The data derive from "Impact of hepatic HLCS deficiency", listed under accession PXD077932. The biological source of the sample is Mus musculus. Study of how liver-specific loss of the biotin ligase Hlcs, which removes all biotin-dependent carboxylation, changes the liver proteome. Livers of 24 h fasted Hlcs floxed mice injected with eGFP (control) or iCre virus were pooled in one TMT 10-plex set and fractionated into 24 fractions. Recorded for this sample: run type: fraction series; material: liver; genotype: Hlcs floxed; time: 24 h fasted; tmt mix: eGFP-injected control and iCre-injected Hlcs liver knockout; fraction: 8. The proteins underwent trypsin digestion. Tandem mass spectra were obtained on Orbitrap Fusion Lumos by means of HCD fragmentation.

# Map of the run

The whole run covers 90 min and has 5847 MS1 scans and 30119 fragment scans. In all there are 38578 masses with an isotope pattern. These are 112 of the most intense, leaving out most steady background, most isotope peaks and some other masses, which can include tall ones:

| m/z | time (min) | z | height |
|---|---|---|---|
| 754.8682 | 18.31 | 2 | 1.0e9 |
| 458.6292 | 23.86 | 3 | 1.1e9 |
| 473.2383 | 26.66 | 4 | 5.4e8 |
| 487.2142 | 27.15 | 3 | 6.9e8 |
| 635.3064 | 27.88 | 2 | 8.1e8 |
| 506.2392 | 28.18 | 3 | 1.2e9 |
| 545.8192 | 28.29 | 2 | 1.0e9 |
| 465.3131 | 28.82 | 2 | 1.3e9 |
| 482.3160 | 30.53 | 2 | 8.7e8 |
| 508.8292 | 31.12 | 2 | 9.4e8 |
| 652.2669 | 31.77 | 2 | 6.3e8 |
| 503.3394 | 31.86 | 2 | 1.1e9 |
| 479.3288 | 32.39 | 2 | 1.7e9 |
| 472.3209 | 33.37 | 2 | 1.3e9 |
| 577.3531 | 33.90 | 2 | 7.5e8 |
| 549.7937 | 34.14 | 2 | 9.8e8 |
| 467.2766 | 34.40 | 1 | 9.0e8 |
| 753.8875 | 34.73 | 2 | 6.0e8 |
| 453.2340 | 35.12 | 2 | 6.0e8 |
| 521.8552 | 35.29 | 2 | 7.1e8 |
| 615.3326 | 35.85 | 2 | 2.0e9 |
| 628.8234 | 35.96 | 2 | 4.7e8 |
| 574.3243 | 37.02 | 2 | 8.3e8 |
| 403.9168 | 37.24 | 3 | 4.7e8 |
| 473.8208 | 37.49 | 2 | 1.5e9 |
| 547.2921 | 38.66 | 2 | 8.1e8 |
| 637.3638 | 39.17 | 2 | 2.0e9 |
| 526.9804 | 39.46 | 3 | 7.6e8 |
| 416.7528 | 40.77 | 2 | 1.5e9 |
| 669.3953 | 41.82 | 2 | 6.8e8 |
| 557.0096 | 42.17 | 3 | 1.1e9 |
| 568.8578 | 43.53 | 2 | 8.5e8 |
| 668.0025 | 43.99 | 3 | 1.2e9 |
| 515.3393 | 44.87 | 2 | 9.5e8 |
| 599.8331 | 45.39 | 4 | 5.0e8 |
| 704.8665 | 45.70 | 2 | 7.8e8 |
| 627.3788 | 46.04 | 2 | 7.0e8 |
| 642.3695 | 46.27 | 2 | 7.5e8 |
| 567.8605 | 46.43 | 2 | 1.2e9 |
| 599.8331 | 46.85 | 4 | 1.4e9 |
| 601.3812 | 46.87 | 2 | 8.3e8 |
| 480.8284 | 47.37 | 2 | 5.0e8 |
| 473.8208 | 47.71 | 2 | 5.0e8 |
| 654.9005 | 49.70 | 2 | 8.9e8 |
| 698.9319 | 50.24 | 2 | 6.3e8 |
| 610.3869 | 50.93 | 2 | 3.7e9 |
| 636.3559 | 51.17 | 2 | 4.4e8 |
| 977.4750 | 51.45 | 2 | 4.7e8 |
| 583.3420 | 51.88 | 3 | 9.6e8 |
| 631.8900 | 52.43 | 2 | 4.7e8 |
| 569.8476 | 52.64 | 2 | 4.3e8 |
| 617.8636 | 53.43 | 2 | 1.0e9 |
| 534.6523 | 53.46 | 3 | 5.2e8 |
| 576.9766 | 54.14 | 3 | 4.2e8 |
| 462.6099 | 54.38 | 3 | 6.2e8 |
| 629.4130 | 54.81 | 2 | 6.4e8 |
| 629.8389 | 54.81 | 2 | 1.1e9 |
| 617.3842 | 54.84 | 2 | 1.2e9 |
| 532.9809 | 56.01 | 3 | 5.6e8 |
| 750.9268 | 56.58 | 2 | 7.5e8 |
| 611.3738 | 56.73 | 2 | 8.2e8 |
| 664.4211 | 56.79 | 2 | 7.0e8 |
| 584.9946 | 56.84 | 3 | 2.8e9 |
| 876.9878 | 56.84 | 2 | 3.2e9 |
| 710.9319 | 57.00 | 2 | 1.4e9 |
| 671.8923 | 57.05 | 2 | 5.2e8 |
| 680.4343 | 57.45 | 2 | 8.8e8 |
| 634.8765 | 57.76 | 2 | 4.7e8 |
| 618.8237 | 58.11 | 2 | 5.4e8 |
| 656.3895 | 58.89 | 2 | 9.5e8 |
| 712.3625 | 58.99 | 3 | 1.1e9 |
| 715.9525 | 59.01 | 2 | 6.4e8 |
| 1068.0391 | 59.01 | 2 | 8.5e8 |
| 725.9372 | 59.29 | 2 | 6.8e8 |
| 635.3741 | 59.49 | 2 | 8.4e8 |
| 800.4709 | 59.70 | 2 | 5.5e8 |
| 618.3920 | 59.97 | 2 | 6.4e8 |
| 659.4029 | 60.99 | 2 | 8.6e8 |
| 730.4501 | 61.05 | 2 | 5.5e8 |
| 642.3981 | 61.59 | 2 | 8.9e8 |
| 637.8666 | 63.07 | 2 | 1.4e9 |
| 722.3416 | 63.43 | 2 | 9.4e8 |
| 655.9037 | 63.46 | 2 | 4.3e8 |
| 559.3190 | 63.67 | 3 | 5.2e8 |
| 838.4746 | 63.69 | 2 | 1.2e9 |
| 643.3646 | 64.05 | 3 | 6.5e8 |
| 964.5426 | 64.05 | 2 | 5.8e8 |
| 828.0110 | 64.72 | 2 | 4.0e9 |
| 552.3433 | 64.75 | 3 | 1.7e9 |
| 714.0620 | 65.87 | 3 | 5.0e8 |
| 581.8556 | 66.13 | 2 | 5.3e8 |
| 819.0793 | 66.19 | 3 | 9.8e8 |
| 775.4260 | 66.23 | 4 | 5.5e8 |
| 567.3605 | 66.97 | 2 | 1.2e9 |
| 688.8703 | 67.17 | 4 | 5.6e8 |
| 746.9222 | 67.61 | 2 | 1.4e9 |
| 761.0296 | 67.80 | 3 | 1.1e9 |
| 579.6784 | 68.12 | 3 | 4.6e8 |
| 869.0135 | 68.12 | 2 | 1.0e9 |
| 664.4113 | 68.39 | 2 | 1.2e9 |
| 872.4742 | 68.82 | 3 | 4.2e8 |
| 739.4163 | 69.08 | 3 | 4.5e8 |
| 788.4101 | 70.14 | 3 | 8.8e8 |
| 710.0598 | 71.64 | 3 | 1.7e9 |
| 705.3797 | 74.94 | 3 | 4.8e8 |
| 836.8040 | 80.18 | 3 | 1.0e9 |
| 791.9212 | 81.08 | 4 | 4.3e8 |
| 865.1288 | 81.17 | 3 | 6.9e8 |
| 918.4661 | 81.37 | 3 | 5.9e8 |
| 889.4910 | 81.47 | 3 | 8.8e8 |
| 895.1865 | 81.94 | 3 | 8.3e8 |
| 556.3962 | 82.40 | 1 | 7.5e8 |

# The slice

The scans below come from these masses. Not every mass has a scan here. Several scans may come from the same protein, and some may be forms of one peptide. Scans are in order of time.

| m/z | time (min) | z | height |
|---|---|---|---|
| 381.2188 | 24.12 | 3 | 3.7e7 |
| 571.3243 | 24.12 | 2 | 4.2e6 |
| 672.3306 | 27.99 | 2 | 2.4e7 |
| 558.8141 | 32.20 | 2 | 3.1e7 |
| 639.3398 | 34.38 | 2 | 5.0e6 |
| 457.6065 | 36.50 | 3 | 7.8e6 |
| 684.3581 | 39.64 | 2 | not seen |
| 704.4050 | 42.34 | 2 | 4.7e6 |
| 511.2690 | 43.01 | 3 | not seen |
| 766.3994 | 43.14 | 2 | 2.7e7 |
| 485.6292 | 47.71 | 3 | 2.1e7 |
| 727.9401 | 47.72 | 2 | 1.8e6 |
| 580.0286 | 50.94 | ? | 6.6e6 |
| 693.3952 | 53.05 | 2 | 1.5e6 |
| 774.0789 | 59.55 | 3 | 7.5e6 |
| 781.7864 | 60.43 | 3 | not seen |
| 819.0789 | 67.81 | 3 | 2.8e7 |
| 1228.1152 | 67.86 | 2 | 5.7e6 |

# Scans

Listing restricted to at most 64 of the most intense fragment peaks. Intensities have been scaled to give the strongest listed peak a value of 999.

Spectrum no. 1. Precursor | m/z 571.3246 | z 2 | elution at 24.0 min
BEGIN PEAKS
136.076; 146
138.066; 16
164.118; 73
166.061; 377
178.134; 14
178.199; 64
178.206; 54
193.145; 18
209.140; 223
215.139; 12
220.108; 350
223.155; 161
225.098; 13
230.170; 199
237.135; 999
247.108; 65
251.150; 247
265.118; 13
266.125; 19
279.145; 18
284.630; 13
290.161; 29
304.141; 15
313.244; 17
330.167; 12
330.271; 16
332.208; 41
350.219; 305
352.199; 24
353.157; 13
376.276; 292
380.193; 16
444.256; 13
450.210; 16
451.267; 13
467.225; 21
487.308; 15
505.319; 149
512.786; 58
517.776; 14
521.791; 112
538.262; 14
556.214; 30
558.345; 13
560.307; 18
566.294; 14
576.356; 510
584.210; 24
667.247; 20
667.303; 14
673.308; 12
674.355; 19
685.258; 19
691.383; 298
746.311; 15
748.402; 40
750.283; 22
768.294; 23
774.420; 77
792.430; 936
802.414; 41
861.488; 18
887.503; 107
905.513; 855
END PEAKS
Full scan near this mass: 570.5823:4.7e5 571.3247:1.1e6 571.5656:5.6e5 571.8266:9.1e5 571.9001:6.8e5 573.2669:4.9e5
Assigned peaks:
376.276  y1
505.319  y2
576.356  y3
691.383  y4
792.430  y5
905.513  y6
521.791  y7²⁺
237.135  b2
350.219  b3
451.267  b4
566.294  b5
487.308  y2-H2O
558.345  y3-H2O
674.355  y4-NH3
774.420  y5-H2O
887.503  y6-H2O
444.256  y6-H2O²⁺
512.786  y7-H2O²⁺
332.208  b3-H2O
209.140  a2
215.139  int(LT)
223.155  int(HL-CO)
251.150  int(HL)
330.167  int(LTD)
352.199  int(HLT)
467.225  int(HLTD)
230.170  cleaved tag
Putative peptide: VHLTDAEK[TMT6plex]
Assignment confidence: 99%
Source protein: Hemoglobin subunit beta-1 (Hbb-b1, P02088) (or a close relative)

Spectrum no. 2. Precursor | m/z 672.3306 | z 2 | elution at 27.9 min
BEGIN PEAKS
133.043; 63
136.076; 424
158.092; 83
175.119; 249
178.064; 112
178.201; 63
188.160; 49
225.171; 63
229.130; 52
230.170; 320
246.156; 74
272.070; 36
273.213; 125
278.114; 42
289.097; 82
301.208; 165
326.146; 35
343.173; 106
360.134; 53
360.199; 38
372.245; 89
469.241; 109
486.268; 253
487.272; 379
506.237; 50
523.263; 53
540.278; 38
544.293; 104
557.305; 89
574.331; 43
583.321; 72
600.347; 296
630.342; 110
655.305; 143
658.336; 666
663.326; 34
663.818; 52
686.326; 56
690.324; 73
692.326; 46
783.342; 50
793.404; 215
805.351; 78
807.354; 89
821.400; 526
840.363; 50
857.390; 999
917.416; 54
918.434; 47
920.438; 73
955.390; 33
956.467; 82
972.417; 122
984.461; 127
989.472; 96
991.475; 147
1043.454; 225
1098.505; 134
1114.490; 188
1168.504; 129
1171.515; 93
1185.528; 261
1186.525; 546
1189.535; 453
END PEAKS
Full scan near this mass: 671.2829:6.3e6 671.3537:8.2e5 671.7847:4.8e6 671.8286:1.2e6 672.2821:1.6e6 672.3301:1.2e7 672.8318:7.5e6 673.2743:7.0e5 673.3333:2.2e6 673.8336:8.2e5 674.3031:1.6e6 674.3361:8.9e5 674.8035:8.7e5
Assigned peaks:
175.119  y1
246.156  y2
360.199  y3
523.263  y4
686.326  y5
857.390  y7
972.417  y8
1043.454  y9
301.208  b1
372.245  b2
487.272  b3
544.293  b4
658.336  b5
821.400  b6
984.461  b7
1098.505  b8
158.092  y1-NH3
229.130  y2-NH3
343.173  y3-NH3
506.237  y4-NH3
783.342  y6-NH3
840.363  y7-NH3
955.390  y8-NH3
273.213  a1
630.342  a5
793.404  a6
956.467  a7
663.326  precursor-H2O²⁺
663.818  precursor-NH3²⁺
278.114  int(NY)
136.076  imm. Y
230.170  cleaved tag
Putative peptide: [TMT6plex]-AADGNYYNAR
Assignment confidence: 99%
Source protein: D-glutamate cyclase, mitochondrial (Dglucy, Q8BH86)

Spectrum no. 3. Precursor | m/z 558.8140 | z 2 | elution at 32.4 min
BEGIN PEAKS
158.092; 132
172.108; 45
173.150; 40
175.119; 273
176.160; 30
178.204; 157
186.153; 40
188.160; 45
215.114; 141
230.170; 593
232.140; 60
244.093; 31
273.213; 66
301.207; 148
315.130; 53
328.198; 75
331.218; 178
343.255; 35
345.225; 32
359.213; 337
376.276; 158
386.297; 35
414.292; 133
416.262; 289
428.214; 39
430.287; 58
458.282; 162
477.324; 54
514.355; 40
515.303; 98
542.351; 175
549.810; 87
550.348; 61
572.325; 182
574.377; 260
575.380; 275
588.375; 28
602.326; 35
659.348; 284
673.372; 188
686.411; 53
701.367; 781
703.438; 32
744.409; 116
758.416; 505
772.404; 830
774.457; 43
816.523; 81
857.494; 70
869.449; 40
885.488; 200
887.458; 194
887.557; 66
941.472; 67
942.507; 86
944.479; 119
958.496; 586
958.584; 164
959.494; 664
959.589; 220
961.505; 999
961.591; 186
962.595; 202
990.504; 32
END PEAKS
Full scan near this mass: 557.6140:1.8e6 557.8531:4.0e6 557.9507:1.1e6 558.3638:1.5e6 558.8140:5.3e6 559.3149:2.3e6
Assigned peaks:
175.119  y1
232.140  y2
345.225  y3
416.262  y4
602.326  y6
659.348  y7
758.416  y8
359.213  b1
458.282  b2
515.303  b3
572.325  b4
701.367  b5
772.404  b6
885.488  b7
942.507  b8
158.092  y1-NH3
215.114  y2-NH3
328.198  y3-NH3
331.218  a1
430.287  a2
673.372  a5
744.409  a6
857.494  a7
549.810  precursor-H2O²⁺
244.093  int(GGE)
315.130  int(GGEA)
230.170  cleaved tag
Putative peptide: [TMT6plex]-EVGGEALGR
Assignment confidence: 99%
Source protein: Hemoglobin subunit beta-1 (Hbb-b1, P02088) (or a close relative)

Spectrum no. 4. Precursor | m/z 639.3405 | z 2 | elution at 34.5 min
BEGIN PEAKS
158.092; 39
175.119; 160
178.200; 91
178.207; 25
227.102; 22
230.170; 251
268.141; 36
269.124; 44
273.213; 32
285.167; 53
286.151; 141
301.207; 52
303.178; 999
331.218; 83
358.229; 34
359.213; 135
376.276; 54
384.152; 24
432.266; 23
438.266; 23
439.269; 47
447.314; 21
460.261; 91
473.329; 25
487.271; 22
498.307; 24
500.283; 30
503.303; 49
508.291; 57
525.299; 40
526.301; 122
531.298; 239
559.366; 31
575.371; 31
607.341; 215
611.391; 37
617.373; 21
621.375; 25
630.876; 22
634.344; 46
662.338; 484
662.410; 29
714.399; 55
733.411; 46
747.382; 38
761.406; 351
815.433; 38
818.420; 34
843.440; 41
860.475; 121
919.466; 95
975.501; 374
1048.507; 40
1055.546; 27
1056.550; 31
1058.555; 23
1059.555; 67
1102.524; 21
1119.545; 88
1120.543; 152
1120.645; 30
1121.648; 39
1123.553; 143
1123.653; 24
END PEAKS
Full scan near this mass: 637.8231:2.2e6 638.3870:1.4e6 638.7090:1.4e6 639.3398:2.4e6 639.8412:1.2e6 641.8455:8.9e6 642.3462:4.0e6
Assigned peaks:
175.119  y1
303.178  y2
747.382  y6
818.420  y7
919.466  y8
359.213  b1
460.261  b2
531.298  b3
662.338  b4
761.406  b5
860.475  b6
975.501  b7
158.092  y1-NH3
285.167  y2-H2O
286.151  y2-NH3
331.218  a1
432.266  a2
503.303  a3
634.344  a4
733.411  a5
230.170  cleaved tag
Putative peptide: [TMT6plex]-ETAMVVDQR
Assignment confidence: 99%
Source protein: D-glutamate cyclase, mitochondrial (Dglucy, Q8BH86)

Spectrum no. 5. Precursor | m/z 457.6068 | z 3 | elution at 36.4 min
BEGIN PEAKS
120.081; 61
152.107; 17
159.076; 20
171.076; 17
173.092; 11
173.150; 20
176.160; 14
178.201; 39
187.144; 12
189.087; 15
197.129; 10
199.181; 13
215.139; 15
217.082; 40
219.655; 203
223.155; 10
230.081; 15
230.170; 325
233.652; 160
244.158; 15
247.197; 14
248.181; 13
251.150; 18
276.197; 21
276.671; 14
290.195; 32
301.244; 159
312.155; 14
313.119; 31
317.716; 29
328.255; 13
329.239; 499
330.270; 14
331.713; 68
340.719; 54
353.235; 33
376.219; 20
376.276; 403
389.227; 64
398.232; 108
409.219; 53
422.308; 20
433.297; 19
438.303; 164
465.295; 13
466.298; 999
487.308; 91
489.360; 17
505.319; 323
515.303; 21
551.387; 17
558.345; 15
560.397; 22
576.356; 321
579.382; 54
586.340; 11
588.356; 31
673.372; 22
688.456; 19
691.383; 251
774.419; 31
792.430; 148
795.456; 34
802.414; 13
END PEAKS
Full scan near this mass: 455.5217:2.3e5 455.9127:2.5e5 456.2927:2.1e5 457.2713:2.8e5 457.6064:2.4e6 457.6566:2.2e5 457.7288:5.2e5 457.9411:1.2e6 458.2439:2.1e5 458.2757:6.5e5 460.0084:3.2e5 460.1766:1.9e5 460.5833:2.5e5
Against scan 1, this peptide measures about 229.16 Da heavier. The peaks in common include that scan's y1, y2, y3, y4 and y5. Moved by the same mass: that scan's b2 to 466.298, b3 to 579.382, b5 to 795.456.
Assigned peaks:
376.276  y1
505.319  y2
576.356  y3
691.383  y4
792.430  y5
329.239  b1
466.298  b2
233.652  b2²⁺
579.382  b3
290.195  b3²⁺
340.719  b4²⁺
795.456  b5
398.232  b5²⁺
487.308  y2-H2O
244.158  y2-H2O²⁺
558.345  y3-H2O
673.372  y4-H2O
774.419  y5-H2O
331.713  b4-H2O²⁺
389.227  b5-H2O²⁺
301.244  a1
438.303  a2
551.387  a3
187.144  int(LT-CO)
189.087  int(TD-CO)
197.129  int(LT-H2O)
215.139  int(LT)
217.082  int(TD)
223.155  int(HL-CO)
251.150  int(HL)
230.170  cleaved tag
Putative peptide: [TMT6plex]-VHLTDAEK[TMT6plex]
Assignment confidence: 99%
Source protein: Hemoglobin subunit beta-1 (Hbb-b1, P02088) (or a close relative)

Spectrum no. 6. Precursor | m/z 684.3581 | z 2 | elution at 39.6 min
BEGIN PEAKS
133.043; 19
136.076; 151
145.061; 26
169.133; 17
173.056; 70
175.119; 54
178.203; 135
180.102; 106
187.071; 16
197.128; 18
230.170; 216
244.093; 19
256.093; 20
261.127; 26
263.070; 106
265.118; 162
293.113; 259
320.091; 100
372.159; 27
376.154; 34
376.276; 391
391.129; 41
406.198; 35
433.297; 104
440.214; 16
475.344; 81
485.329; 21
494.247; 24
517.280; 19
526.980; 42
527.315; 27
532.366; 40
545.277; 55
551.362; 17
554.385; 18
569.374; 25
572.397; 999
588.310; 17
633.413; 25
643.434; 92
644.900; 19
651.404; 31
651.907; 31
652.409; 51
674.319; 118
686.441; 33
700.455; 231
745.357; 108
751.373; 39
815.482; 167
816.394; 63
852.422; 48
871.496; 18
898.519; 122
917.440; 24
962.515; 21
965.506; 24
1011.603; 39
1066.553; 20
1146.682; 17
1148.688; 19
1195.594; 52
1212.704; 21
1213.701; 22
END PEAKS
Assigned peaks:
376.276  y1
475.344  y2
572.397  y3
643.434  y4
700.455  y5
815.482  y6
962.515  y7
293.113  b2
406.198  b3
554.385  y3-H2O
898.519  y7-CH4SO
1011.603  y8-CH4SO
265.118  a2
145.061  int(DG-CO)
169.133  int(PV-CO)
173.056  int(DG)
197.128  int(PV)
244.093  int(DGA)
261.127  int(IM[Oxidation])
263.070  int(M[Oxidation]D)
320.091  int(M[Oxidation]DG)
376.154  int(IM[Oxidation]D)
391.129  int(M[Oxidation]DGA)
136.076  imm. Y
230.170  cleaved tag
Putative peptide: YEIM[Oxidation]DGAPVK[TMT6plex]
Assignment confidence: 99%
Source protein: Vacuolar protein sorting-associated protein 26A (Vps26a, P40336)

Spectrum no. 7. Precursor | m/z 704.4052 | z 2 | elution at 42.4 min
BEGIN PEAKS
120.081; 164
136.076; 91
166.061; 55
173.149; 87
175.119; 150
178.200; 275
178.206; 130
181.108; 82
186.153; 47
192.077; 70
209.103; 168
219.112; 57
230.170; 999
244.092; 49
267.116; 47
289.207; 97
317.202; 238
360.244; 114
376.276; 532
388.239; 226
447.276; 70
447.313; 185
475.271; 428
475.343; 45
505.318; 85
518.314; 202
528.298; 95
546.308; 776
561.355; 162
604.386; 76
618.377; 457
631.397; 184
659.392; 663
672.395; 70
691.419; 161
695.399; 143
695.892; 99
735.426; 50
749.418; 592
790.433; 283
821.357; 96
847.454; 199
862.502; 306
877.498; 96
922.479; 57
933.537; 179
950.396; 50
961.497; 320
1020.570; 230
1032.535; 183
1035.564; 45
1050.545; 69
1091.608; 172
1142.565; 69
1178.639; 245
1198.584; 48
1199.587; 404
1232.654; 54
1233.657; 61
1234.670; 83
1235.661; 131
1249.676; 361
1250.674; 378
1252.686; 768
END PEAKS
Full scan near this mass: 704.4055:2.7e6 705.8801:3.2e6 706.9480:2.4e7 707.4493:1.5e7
Assigned peaks:
376.276  y1
447.313  y2
561.355  y3
618.377  y4
749.418  y5
862.502  y6
933.537  y7
1020.570  y8
1091.608  y9
317.202  b1
388.239  b2
475.271  b3
546.308  b4
659.392  b5
790.433  b6
847.454  b7
961.497  b8
1032.535  b9
528.298  b4-H2O
289.207  a1
360.244  a2
447.276  a3
518.314  a4
631.397  a5
695.399  precursor-H2O²⁺
695.892  precursor-NH3²⁺
230.170  cleaved tag
Putative peptide: [TMT6plex]-SASAIMGNAK[TMT6plex]
Assignment confidence: 99%
Source protein: Hemoglobin subunit beta-1 (Hbb-b1, P02088) (or a close relative)

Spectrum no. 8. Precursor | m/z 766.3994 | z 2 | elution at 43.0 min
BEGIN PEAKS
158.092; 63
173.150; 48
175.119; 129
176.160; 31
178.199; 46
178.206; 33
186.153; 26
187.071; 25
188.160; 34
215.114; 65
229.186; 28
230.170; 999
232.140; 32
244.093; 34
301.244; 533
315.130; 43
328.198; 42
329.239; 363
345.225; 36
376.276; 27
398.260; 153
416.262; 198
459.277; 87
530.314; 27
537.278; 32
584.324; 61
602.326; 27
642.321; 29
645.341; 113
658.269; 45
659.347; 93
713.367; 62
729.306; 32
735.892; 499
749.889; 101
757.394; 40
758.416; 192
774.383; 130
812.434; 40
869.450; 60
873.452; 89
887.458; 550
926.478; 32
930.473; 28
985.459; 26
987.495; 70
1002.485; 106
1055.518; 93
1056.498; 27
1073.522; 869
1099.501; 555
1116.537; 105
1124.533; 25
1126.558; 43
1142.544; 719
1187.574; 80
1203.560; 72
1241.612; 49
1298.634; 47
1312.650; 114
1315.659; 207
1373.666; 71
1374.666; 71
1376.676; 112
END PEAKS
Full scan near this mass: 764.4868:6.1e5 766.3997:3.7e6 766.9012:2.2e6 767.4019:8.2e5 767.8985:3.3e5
Against scan 3, this peptide measures about 415.17 Da heavier. Recurring here: scan 3's y1, y2, y3, y4, y6, y7 and y8. Moved by the same mass: scan 3's b1 to 774.383 (b5 here), b2 to 873.452 (b6 here), b3 to 930.473 (b7 here), b4 to 987.495 (b8 here), b5 to 1116.537 (b9 here).
Assigned peaks:
175.119  y1
232.140  y2
345.225  y3
416.262  y4
602.326  y6
659.347  y7
758.416  y8
887.458  y9
1002.485  y10
1203.560  y12
329.239  b1
530.314  b3
645.341  b4
774.383  b5
873.452  b6
930.473  b7
987.495  b8
1116.537  b9
1187.574  b10
158.092  y1-NH3
215.114  y2-NH3
328.198  y3-NH3
642.321  y7-NH3
869.450  y9-H2O
985.459  y10-NH3
1099.501  b9-NH3
301.244  a1
757.394  precursor-H2O²⁺
187.071  int(GE)
244.093  int(GGE)
315.130  int(GGEA)
230.170  cleaved tag
Putative peptide: [TMT6plex]-VNSDEVGGEALGR
Assignment confidence: 99%
Source protein: Hemoglobin subunit beta-1 (Hbb-b1, P02088) (or a close relative)

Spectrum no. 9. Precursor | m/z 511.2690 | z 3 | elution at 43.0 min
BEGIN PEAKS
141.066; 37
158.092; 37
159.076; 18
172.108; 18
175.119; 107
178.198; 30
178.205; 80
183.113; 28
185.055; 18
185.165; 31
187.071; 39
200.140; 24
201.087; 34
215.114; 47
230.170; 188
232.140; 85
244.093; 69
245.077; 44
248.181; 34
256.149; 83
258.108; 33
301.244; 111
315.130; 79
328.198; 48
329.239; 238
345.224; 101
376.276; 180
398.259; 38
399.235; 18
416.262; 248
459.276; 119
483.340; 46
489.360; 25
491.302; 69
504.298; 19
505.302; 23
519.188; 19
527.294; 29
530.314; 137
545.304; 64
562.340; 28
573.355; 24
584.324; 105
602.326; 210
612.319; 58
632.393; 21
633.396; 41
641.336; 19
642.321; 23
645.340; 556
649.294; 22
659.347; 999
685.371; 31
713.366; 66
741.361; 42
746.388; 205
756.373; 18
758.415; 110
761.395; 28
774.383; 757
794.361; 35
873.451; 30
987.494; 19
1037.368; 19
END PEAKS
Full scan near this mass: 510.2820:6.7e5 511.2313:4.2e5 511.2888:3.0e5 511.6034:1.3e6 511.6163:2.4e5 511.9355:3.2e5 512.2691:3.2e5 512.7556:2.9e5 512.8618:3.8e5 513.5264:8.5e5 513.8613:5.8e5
Same neutral mass as scan 8, at another charge and at about the same time. Shared peaks include scan 8's b8, y1, y2, y3, y4, y6, y7 and y8.
Assigned peaks:
175.119  y1
232.140  y2
345.224  y3
416.262  y4
545.304  y5
602.326  y6
659.347  y7
758.415  y8
329.239  b1
530.314  b3
645.340  b4
774.383  b5
873.451  b6
987.494  b8
158.092  y1-NH3
215.114  y2-NH3
328.198  y3-NH3
399.235  y4-NH3
527.294  y5-H2O
641.336  y7-H2O
642.321  y7-NH3
756.373  b5-H2O
301.244  a1
746.388  a5
159.076  int(GE-CO)
187.071  int(GE)
201.087  int(EA)
244.093  int(GGE)
245.077  int(DE)
258.108  int(GEA)
315.130  int(GGEA)
230.170  cleaved tag
Putative peptide: [TMT6plex]-VNSDEVGGEALGR
Assignment confidence: 99%
Source protein: Hemoglobin subunit beta-1 (Hbb-b1, P02088) (or a close relative)

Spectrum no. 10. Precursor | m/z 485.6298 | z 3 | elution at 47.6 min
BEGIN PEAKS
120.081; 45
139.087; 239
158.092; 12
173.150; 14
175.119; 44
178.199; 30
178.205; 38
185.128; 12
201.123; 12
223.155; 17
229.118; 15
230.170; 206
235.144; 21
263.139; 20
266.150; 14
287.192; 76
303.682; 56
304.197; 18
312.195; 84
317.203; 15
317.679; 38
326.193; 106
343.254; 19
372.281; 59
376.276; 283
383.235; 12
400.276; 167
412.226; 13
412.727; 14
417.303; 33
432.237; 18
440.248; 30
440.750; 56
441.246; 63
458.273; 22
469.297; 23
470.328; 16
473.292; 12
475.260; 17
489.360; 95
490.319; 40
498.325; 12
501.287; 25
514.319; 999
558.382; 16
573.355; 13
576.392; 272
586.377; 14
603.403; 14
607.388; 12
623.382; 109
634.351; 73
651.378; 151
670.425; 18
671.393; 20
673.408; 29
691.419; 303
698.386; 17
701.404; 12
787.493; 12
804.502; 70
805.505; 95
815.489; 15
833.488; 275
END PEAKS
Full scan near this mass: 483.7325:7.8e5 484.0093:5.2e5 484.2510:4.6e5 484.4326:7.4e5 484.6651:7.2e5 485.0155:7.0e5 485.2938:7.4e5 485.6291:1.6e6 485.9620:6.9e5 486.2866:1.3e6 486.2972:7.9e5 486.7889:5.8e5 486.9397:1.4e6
Assigned peaks:
376.276  y1
489.360  y2
576.392  y3
691.419  y4
804.502  y5
287.192  b1
400.276  b2
514.319  b3
651.378  b4
326.193  b4²⁺
440.248  b6²⁺
558.382  y3-H2O
673.408  y4-H2O
634.351  b4-NH3
317.679  b4-NH3²⁺
372.281  a2
623.382  a4
201.123  int(SL)
229.118  int(LD)
230.170  cleaved tag
Putative peptide: [TMT6plex]-GLNHLDSLK[TMT6plex]
Assignment confidence: 99%
Source protein: Hemoglobin subunit beta-1 (Hbb-b1, P02088) (or a close relative)

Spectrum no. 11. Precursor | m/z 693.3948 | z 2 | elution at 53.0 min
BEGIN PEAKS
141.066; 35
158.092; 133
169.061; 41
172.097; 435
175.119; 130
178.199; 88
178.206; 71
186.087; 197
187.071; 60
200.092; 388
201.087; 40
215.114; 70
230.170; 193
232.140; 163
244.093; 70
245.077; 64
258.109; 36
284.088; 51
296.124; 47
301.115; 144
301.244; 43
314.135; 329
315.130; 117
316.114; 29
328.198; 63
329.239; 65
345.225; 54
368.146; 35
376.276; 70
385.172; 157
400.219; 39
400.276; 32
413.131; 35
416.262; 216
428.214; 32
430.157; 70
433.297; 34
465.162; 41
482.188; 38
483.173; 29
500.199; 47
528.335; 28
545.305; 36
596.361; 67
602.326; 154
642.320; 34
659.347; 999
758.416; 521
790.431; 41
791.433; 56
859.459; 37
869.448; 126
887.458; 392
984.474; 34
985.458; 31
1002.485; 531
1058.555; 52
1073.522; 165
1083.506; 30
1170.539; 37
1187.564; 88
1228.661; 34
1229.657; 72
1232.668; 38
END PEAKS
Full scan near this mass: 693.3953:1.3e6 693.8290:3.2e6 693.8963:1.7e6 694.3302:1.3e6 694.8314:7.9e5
Assigned peaks:
376.276  y1
433.297  y2
596.361  y3
329.239  b1
400.276  b2
528.335  b3
790.431  b5
301.244  a1
230.170  cleaved tag
Putative peptide: [TMT6plex]-VAQFDYGK[TMT6plex]
Assignment confidence: 90%
Source protein: ATPase family AAA domain-containing protein 3A (Atad3a, Q925I1)

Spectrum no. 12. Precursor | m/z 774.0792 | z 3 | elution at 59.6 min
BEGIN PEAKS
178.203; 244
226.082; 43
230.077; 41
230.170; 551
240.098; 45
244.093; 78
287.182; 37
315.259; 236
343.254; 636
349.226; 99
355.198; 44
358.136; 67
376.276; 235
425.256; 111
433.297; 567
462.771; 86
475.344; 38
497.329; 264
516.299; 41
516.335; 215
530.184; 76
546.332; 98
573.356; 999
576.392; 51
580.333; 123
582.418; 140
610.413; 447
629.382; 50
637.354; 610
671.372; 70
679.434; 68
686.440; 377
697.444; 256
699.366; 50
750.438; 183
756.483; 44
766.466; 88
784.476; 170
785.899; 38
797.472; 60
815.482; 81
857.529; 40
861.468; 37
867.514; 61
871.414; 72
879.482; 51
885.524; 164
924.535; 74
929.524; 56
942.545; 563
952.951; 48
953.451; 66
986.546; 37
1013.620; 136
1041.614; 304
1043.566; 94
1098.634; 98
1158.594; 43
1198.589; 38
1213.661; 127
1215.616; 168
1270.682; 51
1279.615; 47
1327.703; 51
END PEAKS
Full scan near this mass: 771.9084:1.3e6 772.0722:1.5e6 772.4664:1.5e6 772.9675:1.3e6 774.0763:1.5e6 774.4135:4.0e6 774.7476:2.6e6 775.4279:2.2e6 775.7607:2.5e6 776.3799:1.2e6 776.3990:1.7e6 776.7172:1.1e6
Assigned peaks:
376.276  y1
433.297  y2
580.333  y3
637.354  y4
750.438  y5
879.482  y6
1279.615  y11
343.254  b1
497.329  b3
610.413  b4
697.444  b5
784.476  b6
885.524  b7
942.545  b8
1041.614  b9
1098.634  b10
1213.661  b11
1270.682  b12
1327.703  b13
516.335  y3-CH4SO
573.356  y4-CH4SO
686.440  y5-CH4SO
815.482  y6-CH4SO
861.468  y6-H2O
929.524  y7-CH4SO
986.546  y8-CH4SO
1043.566  y9-CH4SO
1158.594  y10-CH4SO
1215.616  y11-CH4SO
679.434  b5-H2O
766.466  b6-H2O
867.514  b7-H2O
924.535  b8-H2O
315.259  a1
582.418  a4
756.483  a6
857.529  a7
1013.620  a9
226.082  int(NE-H2O)
230.077  int(GDG)
244.093  int(NE)
355.198  int(PGIS)
358.136  int(GGNE)
230.170  cleaved tag
Putative peptide: [TMT6plex]-IPGISSTGVGDGGNELGM[Oxidation]GK[TMT6plex]
Assignment confidence: 99%
Source protein: D-glutamate cyclase, mitochondrial (Dglucy, Q8BH86)

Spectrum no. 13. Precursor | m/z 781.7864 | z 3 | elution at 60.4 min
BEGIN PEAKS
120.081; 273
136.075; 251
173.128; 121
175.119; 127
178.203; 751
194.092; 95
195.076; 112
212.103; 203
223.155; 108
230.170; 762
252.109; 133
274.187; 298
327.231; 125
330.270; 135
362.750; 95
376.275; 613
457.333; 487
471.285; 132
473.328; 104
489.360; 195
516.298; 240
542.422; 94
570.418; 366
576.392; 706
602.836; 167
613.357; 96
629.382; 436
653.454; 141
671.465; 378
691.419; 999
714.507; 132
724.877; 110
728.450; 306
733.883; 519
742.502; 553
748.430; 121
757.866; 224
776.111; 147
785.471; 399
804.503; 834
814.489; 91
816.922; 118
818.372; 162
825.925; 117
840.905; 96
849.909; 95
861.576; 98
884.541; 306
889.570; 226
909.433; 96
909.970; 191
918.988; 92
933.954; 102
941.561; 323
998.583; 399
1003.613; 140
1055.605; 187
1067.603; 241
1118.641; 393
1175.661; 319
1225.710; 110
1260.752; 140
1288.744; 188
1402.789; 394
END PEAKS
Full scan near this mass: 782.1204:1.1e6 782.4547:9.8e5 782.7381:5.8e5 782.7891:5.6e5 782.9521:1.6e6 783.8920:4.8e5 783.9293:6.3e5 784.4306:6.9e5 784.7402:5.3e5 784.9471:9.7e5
Compared with scan 10, this peptide measures about 888.47 Da heavier. The peaks in common include that scan's y1, y2, y3, y4 and y5. Shifted by that mass: that scan's b1 to 1175.661 (b9 here), b2 to 1288.744 (b10 here), b3 to 1402.789 (b11 here).
Assigned peaks:
376.275  y1
489.360  y2
576.392  y3
691.419  y4
804.503  y5
941.561  y6
471.285  y6²⁺
1055.605  y7
1225.710  y9
613.357  y9²⁺
457.333  b2
570.418  b3
671.465  b4
742.502  b5
889.570  b6
1003.613  b7
1118.641  b8
1175.661  b9
1288.744  b10
1402.789  b11
653.454  b4-H2O
327.231  b4-H2O²⁺
362.750  b5-H2O²⁺
918.988  b15-H2O²⁺
330.270  a1
542.422  a3
714.507  a5
861.576  a6
1260.752  a10
776.111  precursor-NH3³⁺
252.109  int(NH)
120.081  imm. F
230.170  cleaved tag
Putative peptide: K[TMT6plex]VITAFNDGLNHLDSLK[TMT6plex]
Assignment confidence: 99%
Source protein: Hemoglobin subunit beta-1 (Hbb-b1, P02088) (or a close relative)

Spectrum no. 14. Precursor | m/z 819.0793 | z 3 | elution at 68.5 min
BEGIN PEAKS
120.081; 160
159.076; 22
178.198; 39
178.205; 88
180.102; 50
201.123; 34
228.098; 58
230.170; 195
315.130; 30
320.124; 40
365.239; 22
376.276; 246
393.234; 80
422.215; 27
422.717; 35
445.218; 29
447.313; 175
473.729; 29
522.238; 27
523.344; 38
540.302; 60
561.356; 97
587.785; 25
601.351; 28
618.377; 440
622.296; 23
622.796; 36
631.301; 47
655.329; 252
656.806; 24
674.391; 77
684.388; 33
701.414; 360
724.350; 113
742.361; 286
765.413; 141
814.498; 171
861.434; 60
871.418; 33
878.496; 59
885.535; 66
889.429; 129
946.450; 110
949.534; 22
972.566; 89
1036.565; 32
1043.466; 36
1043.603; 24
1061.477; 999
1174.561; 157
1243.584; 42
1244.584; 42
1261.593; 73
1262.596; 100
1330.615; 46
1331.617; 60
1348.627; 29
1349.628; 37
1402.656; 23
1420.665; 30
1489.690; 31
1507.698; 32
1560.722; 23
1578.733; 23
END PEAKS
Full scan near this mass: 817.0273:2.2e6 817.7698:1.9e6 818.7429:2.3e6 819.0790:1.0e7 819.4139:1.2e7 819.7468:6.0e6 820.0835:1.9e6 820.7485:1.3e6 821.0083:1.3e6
Compared with scan 7, this peptide measures about 1047.42 Da heavier. Recurring here: scan 7's y1, y2, y3 and y4.
Assigned peaks:
376.276  y1
447.313  y2
561.356  y3
618.377  y4
765.413  y5
878.496  y6
949.534  y7
1036.565  y8
393.234  b1
540.302  b2
655.329  b3
742.361  b4
889.429  b5
946.450  b6
1061.477  b7
1174.561  b8
1261.593  b9
1348.627  b10
601.351  y4-NH3
701.414  y5-CH4SO
814.498  y6-CH4SO
885.535  y7-CH4SO
972.566  y8-CH4SO
1043.603  y9-CH4SO
724.350  b4-H2O
871.418  b5-H2O
1043.466  b7-H2O
1243.584  b9-H2O
1330.615  b10-H2O
365.239  a1
861.434  a5
159.076  int(SA)
201.123  int(LS)
320.124  int(FGD)
120.081  imm. F
230.170  cleaved tag
1244.584  b9-H2O M+1
1262.596  b9 M+1
1331.617  b10-H2O M+1
1349.628  b10 M+1
Putative peptide: [TMT6plex]-YFDSFGDLSSASAIM[Oxidation]GNAK[TMT6plex]
Assignment confidence: 99%
Source protein: Hemoglobin subunit beta-1 (Hbb-b1, P02088) (or a close relative)

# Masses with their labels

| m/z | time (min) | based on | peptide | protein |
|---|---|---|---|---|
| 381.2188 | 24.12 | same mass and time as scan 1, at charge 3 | VHLTDAEK[TMT6plex] | Hbb-b1 (or a close relative) |
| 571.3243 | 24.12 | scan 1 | VHLTDAEK[TMT6plex] | Hbb-b1 (or a close relative) |
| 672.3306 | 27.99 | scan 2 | [TMT6plex]-AADGNYYNAR | Dglucy |
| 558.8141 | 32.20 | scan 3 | [TMT6plex]-EVGGEALGR | Hbb-b1 (or a close relative) |
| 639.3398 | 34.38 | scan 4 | [TMT6plex]-ETAMVVDQR | Dglucy |
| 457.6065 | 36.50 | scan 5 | [TMT6plex]-VHLTDAEK[TMT6plex] | Hbb-b1 (or a close relative) |
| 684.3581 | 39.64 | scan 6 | YEIM[Oxidation]DGAPVK[TMT6plex] | Vps26a |
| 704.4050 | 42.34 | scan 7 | [TMT6plex]-SASAIMGNAK[TMT6plex] | Hbb-b1 (or a close relative) |
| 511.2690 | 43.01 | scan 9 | [TMT6plex]-VNSDEVGGEALGR | Hbb-b1 (or a close relative) |
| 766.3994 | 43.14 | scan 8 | [TMT6plex]-VNSDEVGGEALGR | Hbb-b1 (or a close relative) |
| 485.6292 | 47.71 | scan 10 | [TMT6plex]-GLNHLDSLK[TMT6plex] | Hbb-b1 (or a close relative) |
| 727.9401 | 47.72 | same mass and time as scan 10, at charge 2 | [TMT6plex]-GLNHLDSLK[TMT6plex] | Hbb-b1 (or a close relative) |
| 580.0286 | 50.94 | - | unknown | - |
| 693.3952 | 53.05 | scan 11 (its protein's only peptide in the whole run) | [TMT6plex]-VAQFDYGK[TMT6plex] | Atad3a (rests on one peptide) |
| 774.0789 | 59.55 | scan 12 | [TMT6plex]-IPGISSTGVGDGGNELGM[Oxidation]GK[TMT6plex] | Dglucy |
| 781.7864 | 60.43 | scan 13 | K[TMT6plex]VITAFNDGLNHLDSLK[TMT6plex] | Hbb-b1 (or a close relative) |
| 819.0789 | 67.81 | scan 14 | [TMT6plex]-YFDSFGDLSSASAIM[Oxidation]GNAK[TMT6plex] | Hbb-b1 (or a close relative) |
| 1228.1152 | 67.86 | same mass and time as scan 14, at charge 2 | [TMT6plex]-YFDSFGDLSSASAIM[Oxidation]GNAK[TMT6plex] | Hbb-b1 (or a close relative) |

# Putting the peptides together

- Scans 1, 3, 5, 7, 8, 9, 10, 13 and 14: 7 peptides of Hemoglobin subunit beta-1 (Hbb-b1, P02088). These scans cover residues 2-9, 19-31, 42-60 and 67-83 of its 147 residues. 2 of the peptides could also come from a close relative.
- Scans 2, 4 and 12: 3 peptides of D-glutamate cyclase, mitochondrial (Dglucy, Q8BH86). These scans cover residues 371-379, 441-450 and 471-490 of its 617 residues.